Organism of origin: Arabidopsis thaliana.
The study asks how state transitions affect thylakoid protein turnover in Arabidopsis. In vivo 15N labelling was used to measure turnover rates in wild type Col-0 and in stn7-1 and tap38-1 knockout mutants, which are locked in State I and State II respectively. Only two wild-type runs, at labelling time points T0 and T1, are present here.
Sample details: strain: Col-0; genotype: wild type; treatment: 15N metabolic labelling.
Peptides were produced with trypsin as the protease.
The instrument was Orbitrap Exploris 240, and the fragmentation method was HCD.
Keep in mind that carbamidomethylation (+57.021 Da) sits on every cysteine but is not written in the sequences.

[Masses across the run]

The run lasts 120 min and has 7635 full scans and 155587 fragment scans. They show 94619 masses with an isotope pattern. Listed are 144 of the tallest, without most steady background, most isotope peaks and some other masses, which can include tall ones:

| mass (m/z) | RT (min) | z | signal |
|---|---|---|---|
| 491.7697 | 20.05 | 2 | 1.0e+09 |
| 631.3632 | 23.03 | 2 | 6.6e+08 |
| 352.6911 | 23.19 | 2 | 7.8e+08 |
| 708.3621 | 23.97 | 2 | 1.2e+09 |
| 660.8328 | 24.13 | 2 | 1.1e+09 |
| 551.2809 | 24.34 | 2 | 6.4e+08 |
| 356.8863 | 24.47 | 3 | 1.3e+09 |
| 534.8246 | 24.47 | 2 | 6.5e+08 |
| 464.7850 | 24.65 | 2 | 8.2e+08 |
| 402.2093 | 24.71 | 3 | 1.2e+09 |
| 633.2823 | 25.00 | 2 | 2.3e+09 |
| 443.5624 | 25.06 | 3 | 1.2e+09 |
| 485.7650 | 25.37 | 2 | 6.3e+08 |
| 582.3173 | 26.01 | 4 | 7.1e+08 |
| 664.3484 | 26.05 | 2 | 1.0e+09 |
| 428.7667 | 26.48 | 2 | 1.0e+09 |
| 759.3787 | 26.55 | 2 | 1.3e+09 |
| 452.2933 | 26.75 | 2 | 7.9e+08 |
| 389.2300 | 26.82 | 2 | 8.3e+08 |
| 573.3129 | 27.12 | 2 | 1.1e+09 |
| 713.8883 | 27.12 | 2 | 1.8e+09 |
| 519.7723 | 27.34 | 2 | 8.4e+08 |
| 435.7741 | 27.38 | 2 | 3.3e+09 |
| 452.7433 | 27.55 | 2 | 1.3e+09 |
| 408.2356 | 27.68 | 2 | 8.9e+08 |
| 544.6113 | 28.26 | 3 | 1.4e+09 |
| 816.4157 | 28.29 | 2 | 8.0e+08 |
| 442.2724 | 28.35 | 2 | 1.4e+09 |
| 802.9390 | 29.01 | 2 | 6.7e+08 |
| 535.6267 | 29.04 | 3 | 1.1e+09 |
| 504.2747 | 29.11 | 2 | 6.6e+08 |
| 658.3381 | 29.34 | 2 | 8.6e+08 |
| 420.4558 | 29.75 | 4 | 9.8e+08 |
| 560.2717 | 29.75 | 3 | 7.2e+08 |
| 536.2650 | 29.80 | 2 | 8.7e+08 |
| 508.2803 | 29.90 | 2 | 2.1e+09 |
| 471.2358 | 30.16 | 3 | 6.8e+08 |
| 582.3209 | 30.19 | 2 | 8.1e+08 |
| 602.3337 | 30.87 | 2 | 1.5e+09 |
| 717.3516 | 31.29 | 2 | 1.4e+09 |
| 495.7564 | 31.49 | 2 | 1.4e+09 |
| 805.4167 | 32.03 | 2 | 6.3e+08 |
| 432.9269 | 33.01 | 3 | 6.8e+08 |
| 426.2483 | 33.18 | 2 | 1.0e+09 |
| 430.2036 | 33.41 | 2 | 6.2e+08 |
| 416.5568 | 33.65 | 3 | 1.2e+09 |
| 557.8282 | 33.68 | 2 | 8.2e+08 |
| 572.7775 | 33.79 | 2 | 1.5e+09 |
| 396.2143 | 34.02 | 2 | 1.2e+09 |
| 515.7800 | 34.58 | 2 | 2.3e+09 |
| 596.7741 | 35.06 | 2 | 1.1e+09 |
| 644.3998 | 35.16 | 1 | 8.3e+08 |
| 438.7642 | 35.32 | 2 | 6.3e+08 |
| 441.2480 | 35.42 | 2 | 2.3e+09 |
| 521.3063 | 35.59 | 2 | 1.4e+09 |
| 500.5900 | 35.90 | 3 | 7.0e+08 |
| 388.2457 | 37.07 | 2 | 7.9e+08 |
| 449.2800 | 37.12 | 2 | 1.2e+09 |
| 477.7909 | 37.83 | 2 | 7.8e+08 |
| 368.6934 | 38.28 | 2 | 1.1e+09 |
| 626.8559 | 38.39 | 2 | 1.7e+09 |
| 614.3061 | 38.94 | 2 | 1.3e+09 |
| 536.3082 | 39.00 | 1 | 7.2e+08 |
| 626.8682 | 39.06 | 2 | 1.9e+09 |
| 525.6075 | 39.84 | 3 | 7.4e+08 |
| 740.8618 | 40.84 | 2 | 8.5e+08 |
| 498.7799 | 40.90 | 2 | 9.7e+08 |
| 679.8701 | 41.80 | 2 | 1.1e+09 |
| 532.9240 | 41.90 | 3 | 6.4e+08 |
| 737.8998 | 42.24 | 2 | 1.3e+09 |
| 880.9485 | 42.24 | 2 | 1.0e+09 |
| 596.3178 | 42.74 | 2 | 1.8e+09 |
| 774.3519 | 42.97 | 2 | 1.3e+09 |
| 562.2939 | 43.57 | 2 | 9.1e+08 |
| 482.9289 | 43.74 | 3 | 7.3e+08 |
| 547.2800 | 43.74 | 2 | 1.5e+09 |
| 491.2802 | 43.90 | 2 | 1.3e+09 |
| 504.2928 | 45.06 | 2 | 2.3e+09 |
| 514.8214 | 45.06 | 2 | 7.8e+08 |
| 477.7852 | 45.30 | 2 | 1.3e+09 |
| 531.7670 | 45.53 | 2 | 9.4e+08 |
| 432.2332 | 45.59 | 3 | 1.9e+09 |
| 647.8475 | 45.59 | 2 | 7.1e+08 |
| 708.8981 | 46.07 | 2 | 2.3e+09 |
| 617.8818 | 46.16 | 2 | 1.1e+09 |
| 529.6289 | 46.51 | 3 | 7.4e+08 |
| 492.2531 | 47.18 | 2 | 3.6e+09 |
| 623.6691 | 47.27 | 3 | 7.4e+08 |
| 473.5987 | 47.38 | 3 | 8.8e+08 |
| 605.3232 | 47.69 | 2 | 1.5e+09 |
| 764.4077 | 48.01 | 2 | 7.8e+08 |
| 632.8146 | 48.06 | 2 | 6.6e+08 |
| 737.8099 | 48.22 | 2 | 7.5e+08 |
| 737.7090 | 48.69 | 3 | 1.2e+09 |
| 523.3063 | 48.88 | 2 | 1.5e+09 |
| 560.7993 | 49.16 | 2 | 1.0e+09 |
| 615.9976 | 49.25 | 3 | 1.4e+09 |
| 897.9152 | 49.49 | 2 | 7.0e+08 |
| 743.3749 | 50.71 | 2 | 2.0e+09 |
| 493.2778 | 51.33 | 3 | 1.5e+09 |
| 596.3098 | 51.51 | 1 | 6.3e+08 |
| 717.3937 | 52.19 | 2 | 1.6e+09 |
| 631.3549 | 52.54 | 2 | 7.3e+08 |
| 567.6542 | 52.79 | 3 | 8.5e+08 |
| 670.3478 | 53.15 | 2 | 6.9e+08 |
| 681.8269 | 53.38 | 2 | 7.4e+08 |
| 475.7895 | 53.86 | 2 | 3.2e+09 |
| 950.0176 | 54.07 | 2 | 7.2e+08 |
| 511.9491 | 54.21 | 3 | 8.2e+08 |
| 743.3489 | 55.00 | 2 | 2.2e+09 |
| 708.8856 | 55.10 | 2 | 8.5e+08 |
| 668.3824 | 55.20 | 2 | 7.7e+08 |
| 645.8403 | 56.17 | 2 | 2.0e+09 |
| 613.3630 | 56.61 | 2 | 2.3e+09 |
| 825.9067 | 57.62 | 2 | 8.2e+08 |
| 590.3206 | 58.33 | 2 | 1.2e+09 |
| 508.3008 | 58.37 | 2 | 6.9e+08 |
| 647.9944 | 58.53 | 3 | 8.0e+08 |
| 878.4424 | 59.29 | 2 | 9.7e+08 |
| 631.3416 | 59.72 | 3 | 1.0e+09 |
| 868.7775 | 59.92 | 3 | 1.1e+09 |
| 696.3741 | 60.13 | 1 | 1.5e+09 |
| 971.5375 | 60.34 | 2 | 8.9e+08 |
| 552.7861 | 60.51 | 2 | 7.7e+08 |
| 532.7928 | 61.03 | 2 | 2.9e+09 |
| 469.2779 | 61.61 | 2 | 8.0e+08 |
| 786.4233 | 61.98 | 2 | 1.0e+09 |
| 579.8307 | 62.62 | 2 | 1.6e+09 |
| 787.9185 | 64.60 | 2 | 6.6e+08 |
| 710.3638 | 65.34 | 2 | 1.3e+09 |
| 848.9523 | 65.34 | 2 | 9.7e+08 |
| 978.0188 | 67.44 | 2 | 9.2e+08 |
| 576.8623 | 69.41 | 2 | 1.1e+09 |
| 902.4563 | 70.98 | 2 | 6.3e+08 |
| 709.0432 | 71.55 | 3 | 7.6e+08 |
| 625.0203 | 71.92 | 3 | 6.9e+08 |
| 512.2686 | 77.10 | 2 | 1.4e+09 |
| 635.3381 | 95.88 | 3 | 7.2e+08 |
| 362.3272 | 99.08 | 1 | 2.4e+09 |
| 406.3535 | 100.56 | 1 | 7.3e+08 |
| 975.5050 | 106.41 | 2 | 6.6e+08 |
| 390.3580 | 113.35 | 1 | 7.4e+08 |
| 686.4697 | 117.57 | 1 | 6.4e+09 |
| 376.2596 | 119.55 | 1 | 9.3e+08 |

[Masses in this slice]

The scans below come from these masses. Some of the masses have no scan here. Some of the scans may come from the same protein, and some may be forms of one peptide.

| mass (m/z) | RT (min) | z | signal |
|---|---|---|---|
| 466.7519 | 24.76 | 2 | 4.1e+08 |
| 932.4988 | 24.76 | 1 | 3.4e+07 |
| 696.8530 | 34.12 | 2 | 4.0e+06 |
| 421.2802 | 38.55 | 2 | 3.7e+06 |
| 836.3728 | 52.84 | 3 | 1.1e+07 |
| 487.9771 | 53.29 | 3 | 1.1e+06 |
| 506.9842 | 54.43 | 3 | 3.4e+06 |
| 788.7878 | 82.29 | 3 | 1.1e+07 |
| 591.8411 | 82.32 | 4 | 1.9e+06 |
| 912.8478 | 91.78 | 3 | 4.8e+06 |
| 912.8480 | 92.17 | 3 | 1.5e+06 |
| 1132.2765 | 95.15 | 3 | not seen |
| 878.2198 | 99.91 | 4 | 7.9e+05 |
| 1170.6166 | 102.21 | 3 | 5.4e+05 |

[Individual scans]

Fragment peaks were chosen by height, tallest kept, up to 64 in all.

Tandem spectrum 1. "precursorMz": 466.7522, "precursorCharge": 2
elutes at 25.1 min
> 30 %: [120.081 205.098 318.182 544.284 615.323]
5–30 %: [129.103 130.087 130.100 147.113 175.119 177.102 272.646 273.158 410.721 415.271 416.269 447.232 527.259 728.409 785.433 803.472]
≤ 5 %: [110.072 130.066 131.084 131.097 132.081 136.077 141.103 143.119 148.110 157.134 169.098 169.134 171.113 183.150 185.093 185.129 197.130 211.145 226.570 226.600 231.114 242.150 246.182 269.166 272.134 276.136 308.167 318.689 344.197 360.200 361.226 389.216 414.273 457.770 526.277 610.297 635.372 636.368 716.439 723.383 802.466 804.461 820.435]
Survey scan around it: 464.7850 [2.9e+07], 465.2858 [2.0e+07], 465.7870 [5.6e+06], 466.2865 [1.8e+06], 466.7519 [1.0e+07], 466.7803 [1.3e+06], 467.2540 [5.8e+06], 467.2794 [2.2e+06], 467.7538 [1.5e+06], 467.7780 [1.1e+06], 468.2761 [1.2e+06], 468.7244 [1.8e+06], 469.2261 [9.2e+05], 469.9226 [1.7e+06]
Peak assignments: 120.081: F immonium, 141.103: internal AP-CO, 143.119: internal GL-CO, 157.134: internal LA-CO, 169.098: internal AP, 171.113: internal GL, 175.119: y1, 177.102: a2, 185.093: internal PS, 185.129: internal LA, 205.098: b2, 242.150: internal GLA, 272.134: y2-NH3, 272.646: y5^2+, 308.167: y6^2+, 318.182: b3, 360.200: y3, 361.226: a4, 389.216: b4, 447.232: y4, 526.277: y5-H2O, 527.259: y5-NH3, 544.284: y5, 615.323: y6, 728.409: y7, 785.433: y8
Match: FGLAPSANR
Probability: 0.99
Competing matches: none
Source protein: Photosystem I reaction center subunit psaK, chloroplastic (PSAK, Q9SUI5)

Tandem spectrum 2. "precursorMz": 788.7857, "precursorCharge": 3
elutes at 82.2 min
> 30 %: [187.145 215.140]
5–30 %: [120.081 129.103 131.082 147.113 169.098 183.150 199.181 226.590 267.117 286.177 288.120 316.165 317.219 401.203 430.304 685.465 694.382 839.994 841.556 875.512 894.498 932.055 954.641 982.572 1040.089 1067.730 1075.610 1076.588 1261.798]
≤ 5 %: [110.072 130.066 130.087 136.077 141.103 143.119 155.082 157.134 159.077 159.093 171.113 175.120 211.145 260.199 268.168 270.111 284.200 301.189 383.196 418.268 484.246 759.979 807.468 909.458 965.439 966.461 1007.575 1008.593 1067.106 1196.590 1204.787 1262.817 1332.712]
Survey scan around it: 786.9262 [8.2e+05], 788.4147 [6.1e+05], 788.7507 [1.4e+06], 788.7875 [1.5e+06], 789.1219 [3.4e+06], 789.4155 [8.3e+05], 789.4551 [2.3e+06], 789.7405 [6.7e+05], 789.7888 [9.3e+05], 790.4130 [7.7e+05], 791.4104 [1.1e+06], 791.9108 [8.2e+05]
Peak assignments: 110.072: H immonium, 129.103: y1-H2O, 130.087: y1-NH3, 131.082: internal GT-CO, 143.119: internal IG-CO, 147.113: y1, 159.077: internal GT, 171.113: internal IG, 187.145: a2, 215.140: b2, 260.199: y2, 268.168: b3-H2O, 270.111: internal ADT-H2O, 284.200: internal IIG, 286.177: b3, 288.120: internal ADT, 317.219: y3, 383.196: b4-H2O, 401.203: b4, 430.304: y4, 484.246: b5-H2O, 685.465: y7, 759.979: y16^2+, 839.994: y17^2+, 841.556: y9, 875.512: y18^2+, 932.055: y19^2+, 954.641: y10, 982.572: y20^2+, 1040.089: y21^2+, 1067.106: y22-NH3^2+, 1067.730: y11, 1075.610: y22^2+, 1204.787: y12, 1261.798: y13
Match: TLADTLACGTVGHIIGVGVVLGLK
Probability: 0.99
Competing matches: none
Source protein: Photosystem I reaction center subunit psaK, chloroplastic (PSAK, Q9SUI5)

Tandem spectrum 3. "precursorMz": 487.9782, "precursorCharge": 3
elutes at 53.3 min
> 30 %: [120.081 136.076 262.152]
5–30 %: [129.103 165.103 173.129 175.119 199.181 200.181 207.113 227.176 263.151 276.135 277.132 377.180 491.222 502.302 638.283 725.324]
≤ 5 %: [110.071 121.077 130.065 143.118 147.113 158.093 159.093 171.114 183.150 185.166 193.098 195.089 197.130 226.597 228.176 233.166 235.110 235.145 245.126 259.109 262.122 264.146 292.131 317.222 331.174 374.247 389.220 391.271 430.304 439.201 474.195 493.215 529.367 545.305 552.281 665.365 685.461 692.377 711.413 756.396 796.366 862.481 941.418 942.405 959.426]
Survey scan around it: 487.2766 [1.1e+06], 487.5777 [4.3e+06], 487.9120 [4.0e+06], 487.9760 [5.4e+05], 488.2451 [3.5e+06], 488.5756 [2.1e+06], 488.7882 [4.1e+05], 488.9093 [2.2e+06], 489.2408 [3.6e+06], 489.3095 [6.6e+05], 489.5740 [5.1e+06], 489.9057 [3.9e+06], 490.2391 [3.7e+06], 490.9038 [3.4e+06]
Compared with scan 2, this peptide measures about 902.42 Da lighter. Shared peaks include that scan's y1, y3, y4 and y7.
Peak assignments: 110.071: H immonium, 129.103: y1-H2O, 147.113: y1, 173.129: a2, 317.222: y3, 430.304: y4, 529.367: y5, 685.461: y7
Match: TVGHIIGVGVVLGLK
Probability: 0.60
Competing matches: none of these (confidence 0.40)
Source protein: Photosystem I reaction center subunit psaK, chloroplastic (PSAK, Q9SUI5), if the peptide is right

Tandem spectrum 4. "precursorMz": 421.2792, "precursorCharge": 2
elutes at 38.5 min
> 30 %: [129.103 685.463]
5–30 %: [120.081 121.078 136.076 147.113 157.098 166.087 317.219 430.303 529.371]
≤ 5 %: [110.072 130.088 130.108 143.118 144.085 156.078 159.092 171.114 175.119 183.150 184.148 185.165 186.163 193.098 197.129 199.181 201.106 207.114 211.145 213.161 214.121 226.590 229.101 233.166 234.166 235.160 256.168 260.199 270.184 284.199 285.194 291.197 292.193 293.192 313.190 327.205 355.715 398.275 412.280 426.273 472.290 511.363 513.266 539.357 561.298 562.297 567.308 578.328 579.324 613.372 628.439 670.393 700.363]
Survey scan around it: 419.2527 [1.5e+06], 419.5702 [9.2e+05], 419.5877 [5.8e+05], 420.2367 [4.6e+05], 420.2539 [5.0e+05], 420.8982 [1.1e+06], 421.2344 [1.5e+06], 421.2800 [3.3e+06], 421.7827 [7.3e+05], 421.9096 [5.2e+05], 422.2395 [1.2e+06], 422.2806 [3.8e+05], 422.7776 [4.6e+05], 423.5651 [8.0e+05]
Compared with scan 2, this peptide measures about 1522.79 Da lighter. Shared peaks include that scan's y1, y2, y3, y4 and y7.
Peak assignments: 129.103: a2, 130.088: y1-NH3, 130.108: a2 13C, 143.118: internal LG-CO, 147.113: y1, 157.098: b2, 171.114: internal LG, 185.165: internal VL-CO, 213.161: internal VL, 214.121: b3, 256.168: internal VGV, 260.199: y2, 270.184: internal VLG, 284.199: internal LGL, 285.194: a4, 313.190: b4, 317.219: y3, 412.280: parent-H2O^2+, 430.303: y4, 529.371: y5, 628.439: y6, 685.463: y7
Match: GVGVVLGLK
Probability: 0.99
Competing matches: none
Source protein: Photosystem I reaction center subunit psaK, chloroplastic (PSAK, Q9SUI5)

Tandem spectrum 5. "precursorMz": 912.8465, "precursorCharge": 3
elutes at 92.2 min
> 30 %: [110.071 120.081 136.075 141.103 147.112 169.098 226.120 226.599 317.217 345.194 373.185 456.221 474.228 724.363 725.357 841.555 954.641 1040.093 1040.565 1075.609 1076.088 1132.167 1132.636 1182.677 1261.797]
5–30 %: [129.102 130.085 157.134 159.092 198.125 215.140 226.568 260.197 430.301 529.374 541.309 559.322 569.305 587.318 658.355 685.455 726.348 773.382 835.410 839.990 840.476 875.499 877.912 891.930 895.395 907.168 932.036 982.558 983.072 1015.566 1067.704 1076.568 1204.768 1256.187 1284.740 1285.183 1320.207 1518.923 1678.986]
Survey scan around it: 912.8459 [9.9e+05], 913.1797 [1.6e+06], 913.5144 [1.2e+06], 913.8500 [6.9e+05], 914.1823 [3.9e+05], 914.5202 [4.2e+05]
Against scan 2, this peptide measures about 372.18 Da heavier. Shared peaks include scan 2's y12, y13, y17^2+, y18^2+, y19^2+, y20^2+, y21^2+ and y22^2+. Shifted by that mass: scan 2's b2 to 587.318 (b6 here), b3 to 658.355 (b7 here), b4 to 773.382 (b8 here).
Peak assignments: 110.071: H immonium, 120.081: F immonium, 129.102: y1-H2O, 130.085: y1-NH3, 141.103: a2, 147.112: y1, 169.098: b2, 198.125: a3, 215.140: internal TL, 226.120: b3, 260.197: y2, 317.217: y3, 345.194: a4, 373.185: b4, 430.301: y4, 456.221: b5-H2O, 474.228: b5, 529.374: y5, 559.322: a6, 569.305: b6-H2O, 587.318: b6, 658.355: b7, 685.455: y7, 773.382: b8, 835.410: b17^2+, 839.990: y17^2+, 841.555: y9, 875.499: y18^2+, 891.930: b18^2+, 907.168: parent-NH3^3+, 932.036: y19^2+, 954.641: y10, 982.558: y20^2+, 1040.093: y21^2+, 1067.704: y11, 1075.609: y22^2+, 1132.167: y23^2+, 1182.677: y24^2+, 1204.768: y12, 1256.187: y25^2+, 1261.797: y13, 1284.740: y26^2+, 1320.207: y27^2+, 1518.923: y16, 1678.986: y17
Match: PAGFTLADTLACGTVGHIIGVGVVLGLK
Probability: 0.99
Competing matches: none
Source protein: Photosystem I reaction center subunit psaK, chloroplastic (PSAK, Q9SUI5)

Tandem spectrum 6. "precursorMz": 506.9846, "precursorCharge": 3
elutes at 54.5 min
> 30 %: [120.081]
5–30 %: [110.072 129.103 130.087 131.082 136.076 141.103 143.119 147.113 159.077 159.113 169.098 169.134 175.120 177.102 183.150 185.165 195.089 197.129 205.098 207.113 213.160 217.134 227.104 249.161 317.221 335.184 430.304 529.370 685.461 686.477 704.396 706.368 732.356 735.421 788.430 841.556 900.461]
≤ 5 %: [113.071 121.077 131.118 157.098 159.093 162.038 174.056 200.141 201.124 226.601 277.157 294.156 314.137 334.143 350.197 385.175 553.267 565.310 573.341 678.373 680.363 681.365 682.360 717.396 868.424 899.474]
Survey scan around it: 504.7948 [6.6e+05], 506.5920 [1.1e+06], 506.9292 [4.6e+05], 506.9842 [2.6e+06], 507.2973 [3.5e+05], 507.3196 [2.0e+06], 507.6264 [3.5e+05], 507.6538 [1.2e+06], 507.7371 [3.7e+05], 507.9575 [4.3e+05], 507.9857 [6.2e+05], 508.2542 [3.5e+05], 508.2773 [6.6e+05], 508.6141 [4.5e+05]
Against scan 4, this peptide measures about 677.39 Da heavier. Recurring here: scan 4's y1, y3, y4, y5 and y7.
Peak assignments: 110.072: H immonium, 129.103: y1-H2O, 130.087: y1-NH3, 131.082: a2, 147.113: y1, 159.077: b2, 159.113: y3^2+, 294.156: internal VGH, 317.221: y3, 430.304: y4, 529.370: y5, 565.310: b6, 685.461: y7, 717.396: b8-H2O, 735.421: b8, 841.556: y9
Match: GTVGHIIGVGVVLGLK
Probability: 0.99
Competing matches: none
Source protein: Photosystem I reaction center subunit psaK, chloroplastic (PSAK, Q9SUI5)

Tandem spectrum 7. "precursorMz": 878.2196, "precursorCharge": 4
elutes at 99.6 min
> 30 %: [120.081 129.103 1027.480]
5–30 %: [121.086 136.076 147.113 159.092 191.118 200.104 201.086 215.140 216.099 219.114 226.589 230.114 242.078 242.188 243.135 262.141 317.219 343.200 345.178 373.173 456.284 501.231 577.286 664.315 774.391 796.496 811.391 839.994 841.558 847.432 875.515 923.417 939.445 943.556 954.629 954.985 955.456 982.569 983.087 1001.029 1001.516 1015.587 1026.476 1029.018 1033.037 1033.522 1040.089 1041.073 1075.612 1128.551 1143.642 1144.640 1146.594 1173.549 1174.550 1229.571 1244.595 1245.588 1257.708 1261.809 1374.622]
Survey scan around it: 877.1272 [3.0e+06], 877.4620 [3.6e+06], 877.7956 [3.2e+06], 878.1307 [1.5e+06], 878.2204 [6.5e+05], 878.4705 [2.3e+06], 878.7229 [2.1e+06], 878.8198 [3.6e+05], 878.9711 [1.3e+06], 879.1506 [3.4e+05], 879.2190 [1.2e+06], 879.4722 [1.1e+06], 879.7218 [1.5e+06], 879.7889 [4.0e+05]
Against scan 5, this peptide measures about 773.33 Da heavier. Recurring here: that scan's y9, y10, y13, y17^2+, y18^2+, y20^2+, y21^2+ and y22^2+.
Peak assignments: 120.081: F immonium, 121.086: F immonium 13C, 129.103: y1-H2O, 147.113: y1, 242.078: b3-H2O, 317.219: y3, 343.200: internal LQT, 345.178: a4, 373.173: b4, 501.231: b5, 839.994: y17^2+, 841.558: y9, 875.515: y18^2+, 954.629: y10, 982.569: y20^2+, 1040.089: y21^2+, 1075.612: y22^2+, 1261.809: y13
Match: DSGLQTGDPAGFTLADTLACGTVGHIIGVGVVLGLK
Probability: 0.90
Competing matches: none
Source protein: Photosystem I reaction center subunit psaK, chloroplastic (PSAK, Q9SUI5)
Probable co-eluting peptide: LKLELAQFAELEAFSQFSSDLDK (3+, m/z 877.13): 242.188: b2, 262.141: y2, 577.286: y5, 664.315: y6, 796.496: b7, 811.391: y7, 939.445: y8, 1026.476: y9, 1143.642: b10, 1173.549: y10

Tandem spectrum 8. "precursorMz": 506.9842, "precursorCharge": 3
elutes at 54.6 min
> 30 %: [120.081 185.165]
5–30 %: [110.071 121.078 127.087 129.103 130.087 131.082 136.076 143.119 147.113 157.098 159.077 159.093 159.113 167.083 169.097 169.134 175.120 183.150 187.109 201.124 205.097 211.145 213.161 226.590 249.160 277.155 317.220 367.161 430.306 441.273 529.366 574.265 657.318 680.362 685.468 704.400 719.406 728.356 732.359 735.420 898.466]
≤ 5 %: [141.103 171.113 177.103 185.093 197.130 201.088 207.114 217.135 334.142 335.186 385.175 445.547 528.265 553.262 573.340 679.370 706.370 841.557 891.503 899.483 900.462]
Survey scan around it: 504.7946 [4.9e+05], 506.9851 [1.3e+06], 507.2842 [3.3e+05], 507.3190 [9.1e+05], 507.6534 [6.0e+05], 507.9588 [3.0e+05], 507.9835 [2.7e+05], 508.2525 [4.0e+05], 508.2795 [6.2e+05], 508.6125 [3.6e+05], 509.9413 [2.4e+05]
The same precursor as scan 6 and at about the same time. Shared peaks include scan 6's b8, y1, y3, y3^2+, y4, y5, y7 and y9.
Peak assignments: 110.071: H immonium, 129.103: y1-H2O, 130.087: y1-NH3, 131.082: a2, 147.113: y1, 159.077: b2, 159.113: y3^2+, 317.220: y3, 430.306: y4, 529.366: y5, 685.468: y7, 735.420: b8, 841.557: y9, 891.503: b10
Match: GTVGHIIGVGVVLGLK
Probability: 0.99
Competing matches: none
Source protein: Photosystem I reaction center subunit psaK, chloroplastic (PSAK, Q9SUI5)

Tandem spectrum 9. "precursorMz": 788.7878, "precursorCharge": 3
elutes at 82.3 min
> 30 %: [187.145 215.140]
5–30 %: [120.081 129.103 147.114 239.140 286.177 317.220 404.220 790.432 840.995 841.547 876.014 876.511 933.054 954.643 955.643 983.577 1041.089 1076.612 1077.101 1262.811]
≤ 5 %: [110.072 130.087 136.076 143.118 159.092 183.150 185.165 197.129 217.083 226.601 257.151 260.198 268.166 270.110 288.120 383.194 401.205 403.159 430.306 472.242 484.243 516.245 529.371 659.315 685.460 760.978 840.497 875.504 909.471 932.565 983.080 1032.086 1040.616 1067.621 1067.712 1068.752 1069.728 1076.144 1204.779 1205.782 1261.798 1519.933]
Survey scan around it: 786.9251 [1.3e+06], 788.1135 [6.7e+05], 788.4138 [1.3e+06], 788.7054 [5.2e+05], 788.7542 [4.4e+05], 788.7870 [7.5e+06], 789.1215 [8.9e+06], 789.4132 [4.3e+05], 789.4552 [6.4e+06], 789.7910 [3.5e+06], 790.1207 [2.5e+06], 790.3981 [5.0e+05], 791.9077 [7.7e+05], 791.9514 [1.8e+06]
Same precursor as scan 2 and at about the same time. Recurring here: scan 2's y4, y7, y9, y10, y11, y12, y13 and y18^2+.
Peak assignments: 110.072: H immonium, 129.103: y1-H2O, 130.087: y1-NH3, 147.114: y1, 187.145: a2, 197.129: b2-H2O, 215.140: b2, 217.083: internal DT, 260.198: y2, 268.166: b3-H2O, 270.110: internal ADT-H2O, 286.177: b3, 288.120: internal ADT, 317.220: y3, 383.194: b4-H2O, 401.205: b4, 430.306: y4, 484.243: b5-H2O, 529.371: y5, 685.460: y7, 841.547: y9, 875.504: y18^2+, 909.471: b19-H2O^2+, 954.643: y10, 955.643: y10 13C, 1067.712: y11, 1204.779: y12, 1205.782: y12 13C, 1261.798: y13
Match: TLADTLACGTVGHIIGVGVVLGLK
Probability: 0.99
Competing matches: none
Source protein: Photosystem I reaction center subunit psaK, chloroplastic (PSAK, Q9SUI5)

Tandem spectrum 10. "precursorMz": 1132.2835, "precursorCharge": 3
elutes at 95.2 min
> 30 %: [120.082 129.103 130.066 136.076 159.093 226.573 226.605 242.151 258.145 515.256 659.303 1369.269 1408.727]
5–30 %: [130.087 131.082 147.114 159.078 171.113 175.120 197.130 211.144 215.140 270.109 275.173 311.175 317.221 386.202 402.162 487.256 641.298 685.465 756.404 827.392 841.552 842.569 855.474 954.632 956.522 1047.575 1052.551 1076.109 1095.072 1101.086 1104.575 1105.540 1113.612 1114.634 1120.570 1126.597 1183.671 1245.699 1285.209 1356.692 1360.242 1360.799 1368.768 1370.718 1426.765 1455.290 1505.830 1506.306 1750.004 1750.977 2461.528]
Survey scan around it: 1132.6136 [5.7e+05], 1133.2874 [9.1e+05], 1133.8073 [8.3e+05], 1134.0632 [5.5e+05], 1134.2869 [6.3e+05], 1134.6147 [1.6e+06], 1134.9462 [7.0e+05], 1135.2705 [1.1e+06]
Against scan 7, the neutral mass is about 115.02 Da lighter. Shared peaks include that scan's y1, y3, y9 and y10. Shifted by that mass: that scan's b4 to 258.145 (b3 here), b5 to 386.202 (b4 here).
Peak assignments: 120.082: F immonium, 129.103: y1-H2O, 130.087: y1-NH3, 147.114: y1, 258.145: b3, 270.109: internal GDP, 317.221: y3, 386.202: b4, 402.162: internal QTGD, 487.256: b5, 641.298: b7-H2O, 659.303: b7, 685.465: y7, 827.392: b9, 841.552: y9, 954.632: y10, 1126.597: parent-NH3^3+, 1360.242: y28-NH3^2+, 1368.768: y28^2+, 1750.004: y18
Match: SGLQTGDPAGFTLADTLACGTVGHIIGVGVVLGLK
Probability: 0.90
Competing matches: none
Source protein: Photosystem I reaction center subunit psaK, chloroplastic (PSAK, Q9SUI5)

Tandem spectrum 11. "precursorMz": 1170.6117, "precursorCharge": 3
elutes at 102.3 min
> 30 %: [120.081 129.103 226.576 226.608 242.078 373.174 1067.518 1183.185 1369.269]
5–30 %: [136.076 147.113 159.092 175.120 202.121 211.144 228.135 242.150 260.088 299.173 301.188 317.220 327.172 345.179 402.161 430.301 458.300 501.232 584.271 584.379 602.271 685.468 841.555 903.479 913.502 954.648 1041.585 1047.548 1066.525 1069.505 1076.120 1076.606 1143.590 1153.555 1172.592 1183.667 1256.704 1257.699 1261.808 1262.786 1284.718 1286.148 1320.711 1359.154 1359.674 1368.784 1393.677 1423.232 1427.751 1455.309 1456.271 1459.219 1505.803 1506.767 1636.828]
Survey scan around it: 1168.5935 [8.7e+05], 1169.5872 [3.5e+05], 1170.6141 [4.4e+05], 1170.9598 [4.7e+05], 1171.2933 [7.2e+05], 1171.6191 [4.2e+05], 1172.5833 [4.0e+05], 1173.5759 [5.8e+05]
Same neutral mass as scan 7, at another charge, but 3 min later. Recurring here: scan 7's b4, b5, y1, y3, y9, y10 and y13.
Peak assignments: 120.081: F immonium, 129.103: y1-H2O, 147.113: y1, 242.078: b3-H2O, 260.088: b3, 299.173: internal GLQ, 317.220: y3, 345.179: a4, 373.174: b4, 402.161: internal QTGD, 430.301: y4, 501.232: b5, 584.271: b6-H2O, 602.271: b6, 685.468: y7, 841.555: y9, 954.648: y10, 1261.808: y13, 1284.718: y26^2+, 1368.784: y28^2+
Match: DSGLQTGDPAGFTLADTLACGTVGHIIGVGVVLGLK
Probability: 0.90
Competing matches: none
Source protein: Photosystem I reaction center subunit psaK, chloroplastic (PSAK, Q9SUI5)

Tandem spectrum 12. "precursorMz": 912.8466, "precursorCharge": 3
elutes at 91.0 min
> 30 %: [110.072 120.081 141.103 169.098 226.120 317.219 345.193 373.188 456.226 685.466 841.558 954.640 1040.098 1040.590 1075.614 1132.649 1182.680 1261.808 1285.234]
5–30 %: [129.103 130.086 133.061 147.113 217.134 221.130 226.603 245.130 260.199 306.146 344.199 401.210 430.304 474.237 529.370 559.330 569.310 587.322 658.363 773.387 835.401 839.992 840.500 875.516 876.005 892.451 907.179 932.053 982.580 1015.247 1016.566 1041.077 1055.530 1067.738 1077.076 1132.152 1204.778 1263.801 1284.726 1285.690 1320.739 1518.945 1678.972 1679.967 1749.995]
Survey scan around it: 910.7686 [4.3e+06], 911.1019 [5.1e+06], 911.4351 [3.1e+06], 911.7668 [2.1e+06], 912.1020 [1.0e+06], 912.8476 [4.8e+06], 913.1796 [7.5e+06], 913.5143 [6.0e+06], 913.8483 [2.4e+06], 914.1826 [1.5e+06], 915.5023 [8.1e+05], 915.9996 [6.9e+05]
The same precursor as scan 5. Recurring here: that scan's y18^2+, y19^2+, y20^2+, y21^2+, y22^2+, y23^2+, y24^2+ and y26^2+.
Peak assignments: 110.072: H immonium, 120.081: F immonium, 129.103: y1-H2O, 130.086: y1-NH3, 141.103: a2, 147.113: y1, 169.098: b2, 226.120: b3, 260.199: y2, 306.146: internal GFT, 317.219: y3, 345.193: a4, 373.188: b4, 430.304: y4, 456.226: b5-H2O, 474.237: b5, 529.370: y5, 559.330: a6, 569.310: b6-H2O, 587.322: b6, 658.363: b7, 685.466: y7, 773.387: b8, 835.401: b17^2+, 839.992: y17^2+, 840.500: y17^2+ 13C, 841.558: y9, 875.516: y18^2+, 907.179: parent-NH3^3+, 932.053: y19^2+, 954.640: y10, 982.580: y20^2+, 1040.098: y21^2+, 1067.738: y11, 1075.614: y22^2+, 1132.152: y23^2+, 1132.649: y23^2+ 13C, 1182.680: y24^2+, 1204.778: y12, 1261.808: y13, 1284.726: y26^2+, 1285.234: y26^2+ 13C, 1518.945: y16, 1678.972: y17, 1679.967: y17 13C, 1749.995: y18
Match: PAGFTLADTLACGTVGHIIGVGVVLGLK
Probability: 0.99
Competing matches: none
Source protein: Photosystem I reaction center subunit psaK, chloroplastic (PSAK, Q9SUI5)

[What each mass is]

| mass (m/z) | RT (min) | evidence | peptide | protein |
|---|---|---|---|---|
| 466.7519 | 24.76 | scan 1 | FGLAPSANR | PSAK |
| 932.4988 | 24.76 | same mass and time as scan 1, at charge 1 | FGLAPSANR | PSAK |
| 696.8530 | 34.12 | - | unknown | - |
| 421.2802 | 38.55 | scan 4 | GVGVVLGLK | PSAK |
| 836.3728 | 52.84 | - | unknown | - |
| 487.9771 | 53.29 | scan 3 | TVGHIIGVGVVLGLK (uncertain) | PSAK, if the peptide is right |
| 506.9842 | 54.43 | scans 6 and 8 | GTVGHIIGVGVVLGLK | PSAK |
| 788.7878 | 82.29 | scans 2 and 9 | TLADTLACGTVGHIIGVGVVLGLK | PSAK |
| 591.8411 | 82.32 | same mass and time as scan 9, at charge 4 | TLADTLACGTVGHIIGVGVVLGLK | PSAK |
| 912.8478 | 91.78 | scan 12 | PAGFTLADTLACGTVGHIIGVGVVLGLK | PSAK |
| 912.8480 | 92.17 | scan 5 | PAGFTLADTLACGTVGHIIGVGVVLGLK | PSAK |
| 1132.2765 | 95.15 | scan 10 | SGLQTGDPAGFTLADTLACGTVGHIIGVGVVLGLK | PSAK |
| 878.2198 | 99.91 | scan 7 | DSGLQTGDPAGFTLADTLACGTVGHIIGVGVVLGLK | PSAK |
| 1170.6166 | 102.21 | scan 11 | DSGLQTGDPAGFTLADTLACGTVGHIIGVGVVLGLK | PSAK |

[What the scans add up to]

- Scans 1, 2, 4, 5, 6, 7, 8, 9, 10, 11 and 12: 7 peptides of Photosystem I reaction center subunit psaK, chloroplastic (PSAK, Q9SUI5). These scans cover residues 70-78 and 90-125 of its 130 residues. Scan 3 may belong here too.